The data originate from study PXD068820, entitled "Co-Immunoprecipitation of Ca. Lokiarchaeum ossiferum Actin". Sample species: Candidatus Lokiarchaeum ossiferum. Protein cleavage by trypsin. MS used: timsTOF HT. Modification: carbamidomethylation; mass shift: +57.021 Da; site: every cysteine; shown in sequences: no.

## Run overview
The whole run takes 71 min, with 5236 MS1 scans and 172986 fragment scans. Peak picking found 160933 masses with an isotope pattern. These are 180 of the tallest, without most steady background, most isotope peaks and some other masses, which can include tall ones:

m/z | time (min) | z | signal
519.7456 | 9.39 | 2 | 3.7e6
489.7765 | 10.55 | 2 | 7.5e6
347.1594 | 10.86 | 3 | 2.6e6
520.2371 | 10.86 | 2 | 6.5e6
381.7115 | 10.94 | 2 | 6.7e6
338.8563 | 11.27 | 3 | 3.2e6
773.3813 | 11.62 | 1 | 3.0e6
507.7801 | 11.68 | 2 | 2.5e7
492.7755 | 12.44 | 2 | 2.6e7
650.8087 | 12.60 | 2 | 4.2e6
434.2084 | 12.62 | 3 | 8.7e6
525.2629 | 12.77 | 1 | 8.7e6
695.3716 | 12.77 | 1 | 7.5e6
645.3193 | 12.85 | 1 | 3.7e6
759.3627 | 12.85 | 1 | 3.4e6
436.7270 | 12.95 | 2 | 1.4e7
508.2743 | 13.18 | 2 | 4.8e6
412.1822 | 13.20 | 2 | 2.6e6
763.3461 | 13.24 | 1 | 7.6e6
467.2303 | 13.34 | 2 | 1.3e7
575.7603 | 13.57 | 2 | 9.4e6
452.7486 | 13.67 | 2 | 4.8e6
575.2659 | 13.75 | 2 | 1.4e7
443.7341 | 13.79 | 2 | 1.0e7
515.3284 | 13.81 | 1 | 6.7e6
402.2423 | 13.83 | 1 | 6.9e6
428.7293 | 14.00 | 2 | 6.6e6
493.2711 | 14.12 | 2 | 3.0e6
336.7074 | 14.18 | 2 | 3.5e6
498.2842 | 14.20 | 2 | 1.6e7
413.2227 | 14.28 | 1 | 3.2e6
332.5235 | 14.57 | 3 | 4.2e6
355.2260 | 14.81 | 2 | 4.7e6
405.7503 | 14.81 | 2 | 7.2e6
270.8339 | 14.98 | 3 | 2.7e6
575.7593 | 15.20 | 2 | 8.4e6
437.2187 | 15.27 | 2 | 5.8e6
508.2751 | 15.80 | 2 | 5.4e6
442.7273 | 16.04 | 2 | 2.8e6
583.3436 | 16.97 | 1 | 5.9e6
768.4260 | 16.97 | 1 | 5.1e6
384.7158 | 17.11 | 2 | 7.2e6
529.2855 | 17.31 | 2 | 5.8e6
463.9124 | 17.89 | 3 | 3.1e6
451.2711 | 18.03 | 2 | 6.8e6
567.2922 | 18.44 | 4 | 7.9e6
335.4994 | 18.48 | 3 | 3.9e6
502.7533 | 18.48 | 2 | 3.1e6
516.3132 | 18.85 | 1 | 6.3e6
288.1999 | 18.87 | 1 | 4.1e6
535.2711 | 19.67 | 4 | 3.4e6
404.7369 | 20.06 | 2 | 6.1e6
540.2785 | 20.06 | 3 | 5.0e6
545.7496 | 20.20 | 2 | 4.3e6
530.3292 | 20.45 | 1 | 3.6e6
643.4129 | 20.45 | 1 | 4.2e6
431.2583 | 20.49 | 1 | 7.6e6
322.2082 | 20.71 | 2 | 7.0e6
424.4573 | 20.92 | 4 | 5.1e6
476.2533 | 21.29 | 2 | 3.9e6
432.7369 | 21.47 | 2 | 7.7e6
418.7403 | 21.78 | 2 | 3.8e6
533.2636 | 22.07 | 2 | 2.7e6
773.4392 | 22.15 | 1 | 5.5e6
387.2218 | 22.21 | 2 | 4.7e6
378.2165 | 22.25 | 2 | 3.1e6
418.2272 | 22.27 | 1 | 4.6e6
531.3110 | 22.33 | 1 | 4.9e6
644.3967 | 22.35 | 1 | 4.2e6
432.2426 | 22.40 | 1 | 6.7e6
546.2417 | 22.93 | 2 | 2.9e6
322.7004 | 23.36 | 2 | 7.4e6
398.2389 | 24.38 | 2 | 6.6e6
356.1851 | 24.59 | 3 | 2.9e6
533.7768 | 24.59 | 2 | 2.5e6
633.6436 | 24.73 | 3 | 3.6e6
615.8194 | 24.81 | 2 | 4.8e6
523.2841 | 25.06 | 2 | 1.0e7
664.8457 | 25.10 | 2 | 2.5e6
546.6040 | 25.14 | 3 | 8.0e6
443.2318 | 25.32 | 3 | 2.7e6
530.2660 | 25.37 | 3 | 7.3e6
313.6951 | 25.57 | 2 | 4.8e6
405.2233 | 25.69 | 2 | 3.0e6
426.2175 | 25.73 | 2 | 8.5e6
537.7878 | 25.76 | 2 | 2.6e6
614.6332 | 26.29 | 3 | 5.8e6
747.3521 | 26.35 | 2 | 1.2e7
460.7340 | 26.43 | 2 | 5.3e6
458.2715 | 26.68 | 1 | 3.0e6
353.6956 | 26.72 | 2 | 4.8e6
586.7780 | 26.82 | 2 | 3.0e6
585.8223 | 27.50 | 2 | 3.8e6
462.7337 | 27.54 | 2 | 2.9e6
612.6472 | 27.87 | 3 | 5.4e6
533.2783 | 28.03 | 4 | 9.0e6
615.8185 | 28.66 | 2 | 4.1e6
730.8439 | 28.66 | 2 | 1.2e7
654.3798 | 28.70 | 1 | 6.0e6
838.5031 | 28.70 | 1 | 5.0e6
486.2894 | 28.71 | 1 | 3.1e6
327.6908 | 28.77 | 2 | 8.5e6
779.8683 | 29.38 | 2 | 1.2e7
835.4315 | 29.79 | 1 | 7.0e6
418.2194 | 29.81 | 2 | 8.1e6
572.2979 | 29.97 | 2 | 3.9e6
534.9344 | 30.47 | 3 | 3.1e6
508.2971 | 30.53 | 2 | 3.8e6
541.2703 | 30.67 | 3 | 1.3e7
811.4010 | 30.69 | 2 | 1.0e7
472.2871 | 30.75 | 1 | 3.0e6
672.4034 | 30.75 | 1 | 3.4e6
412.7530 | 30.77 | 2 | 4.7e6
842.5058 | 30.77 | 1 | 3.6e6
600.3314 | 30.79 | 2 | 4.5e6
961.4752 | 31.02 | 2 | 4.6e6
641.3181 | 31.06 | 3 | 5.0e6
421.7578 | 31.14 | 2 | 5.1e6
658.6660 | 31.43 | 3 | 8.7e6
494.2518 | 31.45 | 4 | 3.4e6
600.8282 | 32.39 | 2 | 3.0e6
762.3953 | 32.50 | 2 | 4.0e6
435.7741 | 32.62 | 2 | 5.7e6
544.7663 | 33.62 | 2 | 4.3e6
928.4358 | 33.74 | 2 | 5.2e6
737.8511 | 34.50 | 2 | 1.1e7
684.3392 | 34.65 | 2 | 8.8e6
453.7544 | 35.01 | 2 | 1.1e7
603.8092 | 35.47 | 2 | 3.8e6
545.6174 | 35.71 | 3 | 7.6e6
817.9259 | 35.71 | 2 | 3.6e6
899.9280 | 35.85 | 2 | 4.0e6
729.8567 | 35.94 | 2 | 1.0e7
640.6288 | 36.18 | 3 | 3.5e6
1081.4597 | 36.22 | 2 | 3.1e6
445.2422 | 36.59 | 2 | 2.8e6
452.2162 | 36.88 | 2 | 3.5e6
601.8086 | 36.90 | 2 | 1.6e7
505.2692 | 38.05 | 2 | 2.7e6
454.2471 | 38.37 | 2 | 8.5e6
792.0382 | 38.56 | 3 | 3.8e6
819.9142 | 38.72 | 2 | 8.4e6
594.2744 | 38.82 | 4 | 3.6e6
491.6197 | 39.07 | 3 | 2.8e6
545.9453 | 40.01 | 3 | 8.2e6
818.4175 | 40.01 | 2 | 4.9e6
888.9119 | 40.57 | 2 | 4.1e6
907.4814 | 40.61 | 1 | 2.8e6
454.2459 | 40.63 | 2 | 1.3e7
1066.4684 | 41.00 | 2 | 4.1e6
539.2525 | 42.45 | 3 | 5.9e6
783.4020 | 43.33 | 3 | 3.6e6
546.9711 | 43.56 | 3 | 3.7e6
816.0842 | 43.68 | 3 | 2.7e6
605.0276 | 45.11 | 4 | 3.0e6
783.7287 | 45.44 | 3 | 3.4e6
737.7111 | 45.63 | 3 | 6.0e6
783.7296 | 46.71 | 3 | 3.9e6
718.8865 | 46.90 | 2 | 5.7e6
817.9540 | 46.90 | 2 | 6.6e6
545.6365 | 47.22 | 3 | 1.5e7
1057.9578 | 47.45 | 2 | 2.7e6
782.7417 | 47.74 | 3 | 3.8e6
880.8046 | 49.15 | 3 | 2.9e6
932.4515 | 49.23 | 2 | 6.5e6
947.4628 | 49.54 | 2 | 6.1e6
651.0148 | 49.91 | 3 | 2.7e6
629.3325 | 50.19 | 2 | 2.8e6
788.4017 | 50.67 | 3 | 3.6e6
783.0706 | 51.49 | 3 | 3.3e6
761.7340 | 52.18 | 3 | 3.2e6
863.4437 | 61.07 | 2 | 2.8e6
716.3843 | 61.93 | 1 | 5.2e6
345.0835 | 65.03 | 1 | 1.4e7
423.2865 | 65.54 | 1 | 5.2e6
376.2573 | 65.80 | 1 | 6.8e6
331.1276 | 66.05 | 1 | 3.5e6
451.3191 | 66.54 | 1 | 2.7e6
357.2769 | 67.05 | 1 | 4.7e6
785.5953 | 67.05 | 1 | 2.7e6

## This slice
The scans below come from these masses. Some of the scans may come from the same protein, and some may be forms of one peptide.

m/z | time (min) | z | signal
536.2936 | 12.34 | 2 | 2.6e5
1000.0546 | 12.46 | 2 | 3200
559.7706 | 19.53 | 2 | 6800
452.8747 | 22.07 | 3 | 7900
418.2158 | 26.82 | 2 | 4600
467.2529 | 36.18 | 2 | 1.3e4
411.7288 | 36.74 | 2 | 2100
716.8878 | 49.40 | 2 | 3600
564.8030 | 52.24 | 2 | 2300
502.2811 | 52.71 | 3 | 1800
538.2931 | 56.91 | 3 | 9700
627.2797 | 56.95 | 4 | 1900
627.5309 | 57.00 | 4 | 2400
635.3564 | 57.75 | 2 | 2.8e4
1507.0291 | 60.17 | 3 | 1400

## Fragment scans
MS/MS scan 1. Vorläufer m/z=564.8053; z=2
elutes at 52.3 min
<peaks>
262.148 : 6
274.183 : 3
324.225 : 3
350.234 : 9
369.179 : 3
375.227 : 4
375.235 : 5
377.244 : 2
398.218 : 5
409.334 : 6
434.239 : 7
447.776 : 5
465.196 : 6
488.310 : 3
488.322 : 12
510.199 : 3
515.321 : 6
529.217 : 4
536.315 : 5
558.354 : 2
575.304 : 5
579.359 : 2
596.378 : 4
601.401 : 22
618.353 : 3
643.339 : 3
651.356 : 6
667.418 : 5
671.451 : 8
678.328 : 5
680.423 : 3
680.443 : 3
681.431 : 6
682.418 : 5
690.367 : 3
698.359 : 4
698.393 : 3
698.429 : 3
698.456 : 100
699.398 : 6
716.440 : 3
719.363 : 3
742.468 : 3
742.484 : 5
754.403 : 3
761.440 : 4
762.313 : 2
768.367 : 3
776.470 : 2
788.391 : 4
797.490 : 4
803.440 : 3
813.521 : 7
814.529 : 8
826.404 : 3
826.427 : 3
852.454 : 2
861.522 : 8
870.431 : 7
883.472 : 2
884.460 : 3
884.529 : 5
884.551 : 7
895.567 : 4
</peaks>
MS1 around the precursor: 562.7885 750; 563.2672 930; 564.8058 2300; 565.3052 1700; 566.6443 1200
Ions assigned: 262.148 (y2) | 324.225 (internal-PIL) | 375.235 (y3) | 488.322 (y4) | 510.199 (b4-H2O) | 601.401 (y5) | 680.443 (y6-H2O) | 681.431 (y6-NH3) | 698.456 (y6) | 884.529 (y7)
Best hit: EDWPILLSR 99%

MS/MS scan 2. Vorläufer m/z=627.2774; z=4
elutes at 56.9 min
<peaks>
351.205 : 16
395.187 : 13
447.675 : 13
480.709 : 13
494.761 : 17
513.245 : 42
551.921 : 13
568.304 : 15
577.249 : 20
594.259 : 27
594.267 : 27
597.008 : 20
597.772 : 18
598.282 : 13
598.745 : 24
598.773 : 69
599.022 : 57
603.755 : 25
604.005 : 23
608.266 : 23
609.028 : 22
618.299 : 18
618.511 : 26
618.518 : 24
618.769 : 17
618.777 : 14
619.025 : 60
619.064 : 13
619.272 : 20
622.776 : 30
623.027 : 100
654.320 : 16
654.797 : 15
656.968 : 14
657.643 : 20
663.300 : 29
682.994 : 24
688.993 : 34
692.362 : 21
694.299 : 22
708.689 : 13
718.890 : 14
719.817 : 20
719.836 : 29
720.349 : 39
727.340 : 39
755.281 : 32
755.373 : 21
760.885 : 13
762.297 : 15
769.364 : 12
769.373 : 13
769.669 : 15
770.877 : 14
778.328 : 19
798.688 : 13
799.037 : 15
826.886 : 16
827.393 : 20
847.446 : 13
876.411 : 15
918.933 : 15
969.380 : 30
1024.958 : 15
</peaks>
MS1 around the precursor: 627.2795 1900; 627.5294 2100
Ions assigned: 513.245 (y12+++) | 597.772 (y9++) | 598.773 (y20++++) | 599.022 (y20++++ M+1) | 618.299 (y15+++) | 622.776 (prec-H2O++++) | 623.027 (prec-NH3++++) | 663.300 (y10++) | 688.993 (y17+++) | 719.836 (y11++) | 727.340 (y18+++) | 755.281 (b7) | 769.373 (y12++) | 826.886 (y13++) | 827.393 (y13++ M+1) | 876.411 (y14++) | 969.380 (b9)
Best hit: NPDDPDTVDVIMHMLDRDHDR 90%

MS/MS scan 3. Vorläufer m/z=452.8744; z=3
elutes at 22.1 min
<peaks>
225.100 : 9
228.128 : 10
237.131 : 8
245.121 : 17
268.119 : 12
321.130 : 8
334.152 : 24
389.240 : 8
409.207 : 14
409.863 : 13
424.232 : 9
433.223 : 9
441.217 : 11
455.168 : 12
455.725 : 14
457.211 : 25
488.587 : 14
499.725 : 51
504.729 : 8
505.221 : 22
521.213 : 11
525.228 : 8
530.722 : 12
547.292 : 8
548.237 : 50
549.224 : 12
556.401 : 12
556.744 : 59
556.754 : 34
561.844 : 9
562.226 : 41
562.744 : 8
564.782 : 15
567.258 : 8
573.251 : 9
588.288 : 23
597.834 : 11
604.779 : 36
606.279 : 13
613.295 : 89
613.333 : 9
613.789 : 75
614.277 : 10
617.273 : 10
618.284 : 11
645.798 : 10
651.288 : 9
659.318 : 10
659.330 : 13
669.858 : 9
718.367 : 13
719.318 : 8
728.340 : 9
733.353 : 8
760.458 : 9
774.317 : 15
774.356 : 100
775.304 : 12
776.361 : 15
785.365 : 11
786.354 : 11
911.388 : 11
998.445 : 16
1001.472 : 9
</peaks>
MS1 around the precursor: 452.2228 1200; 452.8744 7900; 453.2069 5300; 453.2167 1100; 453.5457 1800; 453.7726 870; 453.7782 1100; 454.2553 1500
Ions assigned: 441.217 (y3) | 499.725 (y8++) | 548.237 (y9-NH3++) | 556.744 (y9++) | 588.288 (y4) | 604.779 (y10-NH3++) | 613.295 (y10++) | 659.330 (y5) | 774.356 (y6) | 998.445 (y8)
Best hit: MLNSHDAFHER 99%

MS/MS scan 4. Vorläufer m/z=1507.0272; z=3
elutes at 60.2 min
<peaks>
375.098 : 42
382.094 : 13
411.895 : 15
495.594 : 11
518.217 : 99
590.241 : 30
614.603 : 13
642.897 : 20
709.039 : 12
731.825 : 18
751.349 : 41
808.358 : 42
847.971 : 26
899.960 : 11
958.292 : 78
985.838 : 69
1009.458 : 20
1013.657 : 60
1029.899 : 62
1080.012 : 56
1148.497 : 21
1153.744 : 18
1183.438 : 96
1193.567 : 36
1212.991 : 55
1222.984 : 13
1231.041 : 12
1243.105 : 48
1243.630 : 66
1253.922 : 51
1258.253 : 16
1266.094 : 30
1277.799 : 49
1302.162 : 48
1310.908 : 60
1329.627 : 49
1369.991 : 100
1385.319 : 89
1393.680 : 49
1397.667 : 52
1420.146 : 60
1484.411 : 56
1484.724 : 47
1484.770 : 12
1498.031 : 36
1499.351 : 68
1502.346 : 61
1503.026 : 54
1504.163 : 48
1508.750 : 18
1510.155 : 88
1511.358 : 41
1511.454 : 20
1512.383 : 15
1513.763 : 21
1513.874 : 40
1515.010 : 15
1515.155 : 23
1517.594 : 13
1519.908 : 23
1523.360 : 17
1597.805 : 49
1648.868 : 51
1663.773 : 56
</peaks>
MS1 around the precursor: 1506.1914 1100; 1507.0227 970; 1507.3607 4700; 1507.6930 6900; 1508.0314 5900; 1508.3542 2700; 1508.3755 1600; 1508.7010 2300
Ions assigned: none made
Best hit: unassigned

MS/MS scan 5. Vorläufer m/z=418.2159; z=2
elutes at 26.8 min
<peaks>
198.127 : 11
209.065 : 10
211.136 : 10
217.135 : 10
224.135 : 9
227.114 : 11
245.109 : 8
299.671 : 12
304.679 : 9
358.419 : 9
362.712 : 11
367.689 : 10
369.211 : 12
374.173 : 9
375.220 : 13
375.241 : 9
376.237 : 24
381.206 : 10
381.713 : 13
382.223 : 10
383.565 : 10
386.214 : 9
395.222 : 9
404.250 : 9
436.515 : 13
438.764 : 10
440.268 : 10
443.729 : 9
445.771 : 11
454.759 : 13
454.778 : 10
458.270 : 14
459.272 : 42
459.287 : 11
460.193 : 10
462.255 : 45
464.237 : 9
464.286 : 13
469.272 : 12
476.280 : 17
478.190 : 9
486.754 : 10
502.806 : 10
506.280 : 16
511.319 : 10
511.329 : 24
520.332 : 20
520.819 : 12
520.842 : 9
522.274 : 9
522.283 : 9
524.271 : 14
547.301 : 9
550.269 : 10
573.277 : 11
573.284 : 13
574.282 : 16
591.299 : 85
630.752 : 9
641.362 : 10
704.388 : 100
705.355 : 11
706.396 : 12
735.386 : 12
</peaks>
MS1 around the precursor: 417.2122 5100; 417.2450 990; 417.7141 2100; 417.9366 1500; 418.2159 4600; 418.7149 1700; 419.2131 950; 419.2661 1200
Ions assigned: 217.135 (a2) | 245.109 (y2-NH3) | 374.173 (b3) | 375.220 (y3) | 462.255 (y4) | 573.284 (y5-H2O) | 574.282 (b5) | 591.299 (y5) | 704.388 (y6)
Best hit: MLESLDK 75%

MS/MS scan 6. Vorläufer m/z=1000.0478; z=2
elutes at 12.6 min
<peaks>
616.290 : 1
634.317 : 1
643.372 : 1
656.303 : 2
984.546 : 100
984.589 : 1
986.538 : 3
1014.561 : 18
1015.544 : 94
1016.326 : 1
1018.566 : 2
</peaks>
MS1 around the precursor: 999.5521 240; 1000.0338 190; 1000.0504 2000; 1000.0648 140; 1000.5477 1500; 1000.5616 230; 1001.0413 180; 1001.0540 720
Ions assigned: none made
Best hit: no reliable match

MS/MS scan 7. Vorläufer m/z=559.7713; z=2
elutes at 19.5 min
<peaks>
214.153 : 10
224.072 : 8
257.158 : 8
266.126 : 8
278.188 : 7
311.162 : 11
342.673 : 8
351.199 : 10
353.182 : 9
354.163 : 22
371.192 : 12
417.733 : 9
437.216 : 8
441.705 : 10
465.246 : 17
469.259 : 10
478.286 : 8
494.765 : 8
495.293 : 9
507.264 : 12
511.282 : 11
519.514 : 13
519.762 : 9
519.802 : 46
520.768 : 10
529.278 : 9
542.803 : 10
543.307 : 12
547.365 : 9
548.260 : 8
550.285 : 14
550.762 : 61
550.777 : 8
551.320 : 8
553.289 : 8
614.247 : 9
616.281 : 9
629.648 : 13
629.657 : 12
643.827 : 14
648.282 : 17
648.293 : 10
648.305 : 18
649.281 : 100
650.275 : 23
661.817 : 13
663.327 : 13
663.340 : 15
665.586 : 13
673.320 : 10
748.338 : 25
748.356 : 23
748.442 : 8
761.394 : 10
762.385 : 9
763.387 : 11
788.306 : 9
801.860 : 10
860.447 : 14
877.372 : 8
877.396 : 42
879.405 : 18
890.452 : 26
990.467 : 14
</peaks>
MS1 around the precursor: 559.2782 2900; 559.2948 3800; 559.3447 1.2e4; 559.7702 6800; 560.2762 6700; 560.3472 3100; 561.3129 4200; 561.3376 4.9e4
Ions assigned: 214.153 (a2) | 353.182 (b3-H2O) | 354.163 (b3-NH3) | 371.192 (b3) | 550.762 (prec-H2O++) | 649.281 (y6) | 748.356 (y7) | 877.396 (y8) | 990.467 (y9)
Best hit: QLEVGDSDQK 90%

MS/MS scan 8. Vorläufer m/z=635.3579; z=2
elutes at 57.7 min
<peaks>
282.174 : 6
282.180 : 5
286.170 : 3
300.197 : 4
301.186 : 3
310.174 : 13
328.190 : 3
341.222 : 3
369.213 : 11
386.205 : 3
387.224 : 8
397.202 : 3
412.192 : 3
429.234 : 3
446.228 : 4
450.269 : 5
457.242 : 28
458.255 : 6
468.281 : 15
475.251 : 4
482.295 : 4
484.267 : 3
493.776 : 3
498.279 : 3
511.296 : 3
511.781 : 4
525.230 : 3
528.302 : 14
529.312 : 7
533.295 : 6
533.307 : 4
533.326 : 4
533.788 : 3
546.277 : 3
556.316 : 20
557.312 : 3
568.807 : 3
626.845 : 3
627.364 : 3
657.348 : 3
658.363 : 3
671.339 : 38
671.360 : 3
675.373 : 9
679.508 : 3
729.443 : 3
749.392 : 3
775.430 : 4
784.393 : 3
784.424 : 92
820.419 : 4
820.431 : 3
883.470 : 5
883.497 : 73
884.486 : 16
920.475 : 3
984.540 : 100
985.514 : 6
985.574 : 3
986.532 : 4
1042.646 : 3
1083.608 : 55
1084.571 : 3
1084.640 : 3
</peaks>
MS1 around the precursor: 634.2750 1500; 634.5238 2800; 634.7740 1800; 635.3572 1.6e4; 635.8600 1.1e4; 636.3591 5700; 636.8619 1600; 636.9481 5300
Ions assigned: 310.174 (y2) | 369.213 (b4-H2O) | 387.224 (b4) | 429.234 (internal-TVID) | 457.242 (y3) | 468.281 (b5-H2O) | 484.267 (y8-NH3++) | 533.307 (y9-H2O++) | 533.788 (y9-NH3++) | 556.316 (y4) | 626.845 (prec-NH3++) | 671.339 (y5) | 784.424 (y6) | 883.497 (y7) | 984.540 (y8) | 1083.608 (y9)
Best hit: SVVTVIDVFYK 99%

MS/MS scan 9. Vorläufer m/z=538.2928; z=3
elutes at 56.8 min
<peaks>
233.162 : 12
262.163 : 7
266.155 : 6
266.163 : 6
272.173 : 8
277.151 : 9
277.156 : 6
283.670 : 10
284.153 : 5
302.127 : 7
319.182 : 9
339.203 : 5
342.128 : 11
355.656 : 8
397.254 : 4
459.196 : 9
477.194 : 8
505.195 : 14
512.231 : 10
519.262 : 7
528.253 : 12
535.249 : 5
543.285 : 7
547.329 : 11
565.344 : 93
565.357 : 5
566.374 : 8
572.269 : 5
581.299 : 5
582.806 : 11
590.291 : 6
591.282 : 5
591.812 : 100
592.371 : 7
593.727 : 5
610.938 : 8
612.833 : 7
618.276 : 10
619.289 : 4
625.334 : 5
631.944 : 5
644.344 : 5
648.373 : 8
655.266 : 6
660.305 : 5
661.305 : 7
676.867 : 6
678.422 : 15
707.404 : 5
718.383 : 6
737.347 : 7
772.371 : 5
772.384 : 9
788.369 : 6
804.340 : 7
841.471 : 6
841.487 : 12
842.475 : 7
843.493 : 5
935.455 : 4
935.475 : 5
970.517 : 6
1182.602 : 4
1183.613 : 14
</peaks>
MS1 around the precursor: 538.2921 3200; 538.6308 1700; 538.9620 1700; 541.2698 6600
Ions assigned: 233.162 (a2) | 277.156 (internal-YL) | 342.128 (internal-PDE) | 397.254 (y3) | 505.195 (internal-PDEY) | 543.285 (y9++) | 565.344 (y5) | 582.806 (y10-H2O++) | 591.812 (y10++) | 618.276 (internal-PDEYL) | 625.334 (b6-H2O) | 676.867 (y12++) | 678.422 (y6) | 772.384 (b7) | 841.487 (y7) | 935.455 (b8) | 970.517 (y8) | 1182.602 (y10)
Best hit: FLGIPDEYLPALHK 99%

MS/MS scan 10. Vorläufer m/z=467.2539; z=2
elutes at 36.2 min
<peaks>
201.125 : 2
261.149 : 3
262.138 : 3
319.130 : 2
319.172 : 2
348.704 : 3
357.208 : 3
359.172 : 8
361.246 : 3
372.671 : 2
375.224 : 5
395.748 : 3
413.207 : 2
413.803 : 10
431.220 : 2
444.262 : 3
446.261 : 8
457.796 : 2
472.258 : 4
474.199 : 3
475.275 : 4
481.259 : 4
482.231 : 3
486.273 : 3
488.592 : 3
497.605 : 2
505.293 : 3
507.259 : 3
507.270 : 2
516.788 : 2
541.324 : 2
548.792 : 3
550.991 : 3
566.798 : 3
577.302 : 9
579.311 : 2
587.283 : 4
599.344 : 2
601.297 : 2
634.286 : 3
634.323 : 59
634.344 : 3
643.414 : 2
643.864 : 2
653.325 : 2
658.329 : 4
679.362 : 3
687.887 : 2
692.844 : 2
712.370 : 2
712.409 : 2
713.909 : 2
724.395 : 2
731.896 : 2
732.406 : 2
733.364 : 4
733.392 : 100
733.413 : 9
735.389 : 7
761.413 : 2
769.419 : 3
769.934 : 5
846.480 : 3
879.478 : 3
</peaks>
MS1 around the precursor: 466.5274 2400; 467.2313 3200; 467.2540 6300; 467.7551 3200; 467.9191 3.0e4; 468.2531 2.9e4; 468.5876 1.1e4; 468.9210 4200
Ions assigned: 201.125 (b2) | 262.138 (y2) | 359.172 (internal-VGMA) | 375.224 (y3) | 446.261 (y4) | 577.302 (y5) | 634.323 (y6) | 733.392 (y7) | 846.480 (y8)
Best hit: SIVGMAIDK 99%

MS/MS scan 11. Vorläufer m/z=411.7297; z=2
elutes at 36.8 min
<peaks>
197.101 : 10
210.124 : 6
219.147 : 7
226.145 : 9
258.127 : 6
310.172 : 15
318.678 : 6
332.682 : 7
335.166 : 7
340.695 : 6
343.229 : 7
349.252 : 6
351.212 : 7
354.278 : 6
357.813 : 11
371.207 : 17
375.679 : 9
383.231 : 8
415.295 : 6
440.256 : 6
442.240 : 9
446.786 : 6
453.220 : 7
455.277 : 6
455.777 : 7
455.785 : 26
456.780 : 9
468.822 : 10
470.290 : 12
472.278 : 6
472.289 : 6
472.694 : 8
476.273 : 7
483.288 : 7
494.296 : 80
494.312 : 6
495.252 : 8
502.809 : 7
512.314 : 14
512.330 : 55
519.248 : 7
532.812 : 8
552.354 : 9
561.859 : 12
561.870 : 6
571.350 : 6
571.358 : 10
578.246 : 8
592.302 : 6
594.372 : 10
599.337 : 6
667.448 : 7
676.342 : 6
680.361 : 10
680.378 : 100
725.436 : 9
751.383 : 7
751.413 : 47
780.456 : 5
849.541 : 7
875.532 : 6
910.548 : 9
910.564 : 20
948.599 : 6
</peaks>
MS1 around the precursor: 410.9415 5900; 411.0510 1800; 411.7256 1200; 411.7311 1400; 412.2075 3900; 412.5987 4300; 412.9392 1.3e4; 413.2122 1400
Ions assigned: 310.172 (y2) | 340.695 (y5++) | 371.207 (internal-WAL) | 494.296 (y4) | 676.342 (b6) | 680.378 (y5) | 751.413 (y6)
Best hit: AAWALYK 90%

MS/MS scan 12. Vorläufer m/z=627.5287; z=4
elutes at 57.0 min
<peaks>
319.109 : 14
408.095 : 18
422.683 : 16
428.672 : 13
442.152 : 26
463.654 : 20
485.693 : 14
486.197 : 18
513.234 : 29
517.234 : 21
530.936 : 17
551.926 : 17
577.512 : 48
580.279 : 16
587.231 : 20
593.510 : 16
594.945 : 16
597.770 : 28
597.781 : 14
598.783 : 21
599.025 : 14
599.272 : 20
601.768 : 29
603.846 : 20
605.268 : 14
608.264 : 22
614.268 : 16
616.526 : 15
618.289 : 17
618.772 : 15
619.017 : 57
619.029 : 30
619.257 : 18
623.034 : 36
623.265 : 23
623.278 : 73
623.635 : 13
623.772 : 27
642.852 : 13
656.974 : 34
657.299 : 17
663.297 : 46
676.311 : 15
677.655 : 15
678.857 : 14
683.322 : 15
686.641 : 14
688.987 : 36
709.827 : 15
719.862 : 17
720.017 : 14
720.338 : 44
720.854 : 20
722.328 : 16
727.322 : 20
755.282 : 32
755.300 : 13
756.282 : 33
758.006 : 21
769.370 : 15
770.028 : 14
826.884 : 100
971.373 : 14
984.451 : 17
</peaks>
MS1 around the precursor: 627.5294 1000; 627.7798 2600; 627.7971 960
Ions assigned: 442.152 (b4) | 597.770 (y9++) | 618.289 (y15+++) | 623.034 (prec-NH3++++) | 663.297 (y10++) | 688.987 (y17+++) | 727.322 (y18+++) | 755.282 (b7) | 756.282 (b7 M+1) | 769.370 (y12++) | 826.884 (y13++) | 984.451 (y16++)
Best hit: NPDDPDTVDVIMHMLDRDHDR selected as M+1 55% or N[+0.9840]PDDPDTVDVIMHMLDRDHDR 30%

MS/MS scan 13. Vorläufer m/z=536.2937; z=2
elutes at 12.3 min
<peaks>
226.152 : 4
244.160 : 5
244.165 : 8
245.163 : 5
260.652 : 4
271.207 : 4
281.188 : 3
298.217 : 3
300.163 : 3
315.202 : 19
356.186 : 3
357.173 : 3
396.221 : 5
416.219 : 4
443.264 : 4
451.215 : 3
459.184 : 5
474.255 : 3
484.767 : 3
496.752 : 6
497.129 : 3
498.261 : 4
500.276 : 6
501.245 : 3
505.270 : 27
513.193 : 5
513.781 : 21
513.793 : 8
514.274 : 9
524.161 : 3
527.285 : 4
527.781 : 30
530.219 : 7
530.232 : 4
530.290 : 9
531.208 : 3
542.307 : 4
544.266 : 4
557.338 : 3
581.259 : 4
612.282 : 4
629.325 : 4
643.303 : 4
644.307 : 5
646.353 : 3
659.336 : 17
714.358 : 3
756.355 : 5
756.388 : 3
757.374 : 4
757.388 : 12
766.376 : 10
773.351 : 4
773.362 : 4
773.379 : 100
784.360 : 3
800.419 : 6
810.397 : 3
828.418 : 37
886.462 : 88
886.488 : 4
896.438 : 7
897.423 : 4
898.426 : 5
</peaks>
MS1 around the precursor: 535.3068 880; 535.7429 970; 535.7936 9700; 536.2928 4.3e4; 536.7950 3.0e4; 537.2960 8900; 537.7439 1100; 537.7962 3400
Ions assigned: 244.165 (y2) | 527.285 (prec-H2O++) | 527.781 (prec-NH3++) | 531.208 (b5) | 644.307 (b6) | 810.397 (b8-H2O) | 828.418 (b8)
Best hit: SSNNQLALPK 70%

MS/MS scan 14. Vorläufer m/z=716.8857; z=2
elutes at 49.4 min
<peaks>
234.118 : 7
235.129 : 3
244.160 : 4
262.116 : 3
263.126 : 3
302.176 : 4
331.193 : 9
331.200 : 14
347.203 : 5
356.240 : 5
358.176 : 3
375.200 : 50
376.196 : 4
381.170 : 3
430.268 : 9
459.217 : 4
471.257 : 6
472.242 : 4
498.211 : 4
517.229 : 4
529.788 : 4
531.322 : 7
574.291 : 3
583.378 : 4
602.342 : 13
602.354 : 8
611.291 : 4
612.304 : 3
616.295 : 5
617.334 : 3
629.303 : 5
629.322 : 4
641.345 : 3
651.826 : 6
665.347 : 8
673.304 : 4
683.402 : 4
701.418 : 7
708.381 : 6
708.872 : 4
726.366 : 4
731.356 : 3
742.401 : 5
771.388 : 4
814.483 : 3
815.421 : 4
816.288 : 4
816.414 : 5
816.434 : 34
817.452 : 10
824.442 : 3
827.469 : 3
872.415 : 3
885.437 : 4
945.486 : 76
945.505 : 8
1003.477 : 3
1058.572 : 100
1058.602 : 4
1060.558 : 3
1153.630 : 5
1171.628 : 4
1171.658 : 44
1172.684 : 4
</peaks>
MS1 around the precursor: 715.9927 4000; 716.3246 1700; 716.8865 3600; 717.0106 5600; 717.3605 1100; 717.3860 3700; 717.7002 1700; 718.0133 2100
Ions assigned: 262.116 (b2) | 331.200 (y3) | 347.203 (a3) | 358.176 (b3-NH3) | 375.200 (b3) | 430.268 (y4) | 471.257 (b4-NH3) | 529.788 (y10++) | 531.322 (y5) | 602.354 (y6) | 617.334 (b5) | 683.402 (y7-H2O) | 701.418 (y7) | 708.381 (prec-NH3++) | 816.434 (y8) | 885.437 (b8-NH3) | 945.486 (y9) | 1058.572 (y10) | 1153.630 (y11-H2O) | 1171.658 (y11)
Best hit: NFIIEDVATVSPK 99%

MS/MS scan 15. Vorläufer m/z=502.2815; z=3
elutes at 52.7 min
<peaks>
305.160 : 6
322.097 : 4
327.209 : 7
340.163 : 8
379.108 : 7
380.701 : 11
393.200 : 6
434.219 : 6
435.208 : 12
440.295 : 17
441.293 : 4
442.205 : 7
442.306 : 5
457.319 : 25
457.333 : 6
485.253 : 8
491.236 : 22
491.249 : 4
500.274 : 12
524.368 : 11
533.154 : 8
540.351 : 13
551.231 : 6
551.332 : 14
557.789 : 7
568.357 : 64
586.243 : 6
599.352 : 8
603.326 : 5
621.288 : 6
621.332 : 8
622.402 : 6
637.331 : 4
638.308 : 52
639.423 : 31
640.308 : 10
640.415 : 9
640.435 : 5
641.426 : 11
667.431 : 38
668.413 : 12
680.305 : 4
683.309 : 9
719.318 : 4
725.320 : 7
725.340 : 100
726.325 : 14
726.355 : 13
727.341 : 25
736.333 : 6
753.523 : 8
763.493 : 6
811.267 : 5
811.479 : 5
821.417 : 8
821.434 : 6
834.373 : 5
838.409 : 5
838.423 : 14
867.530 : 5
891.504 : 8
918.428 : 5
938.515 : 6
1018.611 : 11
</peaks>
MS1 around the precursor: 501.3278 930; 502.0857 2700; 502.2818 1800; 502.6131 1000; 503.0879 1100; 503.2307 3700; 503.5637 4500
Ions assigned: 327.209 (b3) | 434.219 (y3) | 440.295 (b4) | 491.236 (y4) | 551.332 (b5-NH3) | 568.357 (b5) | 621.288 (y5-NH3) | 638.308 (y5) | 667.431 (b6) | 725.340 (y6) | 763.493 (b7-NH3) | 838.423 (y7) | 867.530 (b8)
Best hit: RGLLQVISFGCVR 99%

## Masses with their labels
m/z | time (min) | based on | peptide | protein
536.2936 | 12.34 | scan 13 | SSNNQLALPK (uncertain) | proS, if the peptide is right
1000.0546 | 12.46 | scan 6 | not assigned | -
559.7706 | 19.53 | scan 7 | QLEVGDSDQK | TIR domain-containing protein (A0ABY6HL17)
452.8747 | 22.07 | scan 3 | MLNSHDAFHER | TIR domain-containing protein (A0ABY6HL17)
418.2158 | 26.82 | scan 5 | MLESLDK (uncertain) | TIR domain-containing protein (A0ABY6HL17), if the peptide is right
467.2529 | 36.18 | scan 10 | SIVGMAIDK | TIR domain-containing protein (A0ABY6HL17)
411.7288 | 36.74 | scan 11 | AAWALYK | TIR domain-containing protein (A0ABY6HL17)
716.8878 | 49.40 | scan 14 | NFIIEDVATVSPK | Inosine-5'-monophosphate dehydrogenase (A0ABY6HPA0)
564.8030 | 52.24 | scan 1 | EDWPILLSR | TIR domain-containing protein (A0ABY6HL17)
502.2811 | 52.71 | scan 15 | RGLLQVISFGCVR | TIR domain-containing protein (A0ABY6HL17)
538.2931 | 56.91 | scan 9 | FLGIPDEYLPALHK | proS
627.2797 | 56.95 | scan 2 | NPDDPDTVDVIMHMLDRDHDR | FLG2 of Homo sapiens, a contaminant
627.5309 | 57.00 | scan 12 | NPDDPDTVDVIMHMLDRDHDR selected as M+1 (uncertain) | FLG2 of Homo sapiens, a contaminant
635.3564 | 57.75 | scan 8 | SVVTVIDVFYK | FLG2 of Homo sapiens, a contaminant
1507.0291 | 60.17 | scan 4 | not assigned | -

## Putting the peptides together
- Scans 1, 3, 7, 10, 11 and 15: 6 peptides of TIR domain-containing protein (NEF87_000500, A0ABY6HL17). These scans cover residues 73-81, 96-106, 127-139, 253-262, 298-304 and 490-498 of its 523 residues. Scan 5 may belong here too.
- Scans 2, 8 and 12: 2 peptides of Filaggrin-2 (FLG2, Q5D862, Homo sapiens), a common contaminant. These scans cover residues 7-17 and 47-67 of its 2391 residues.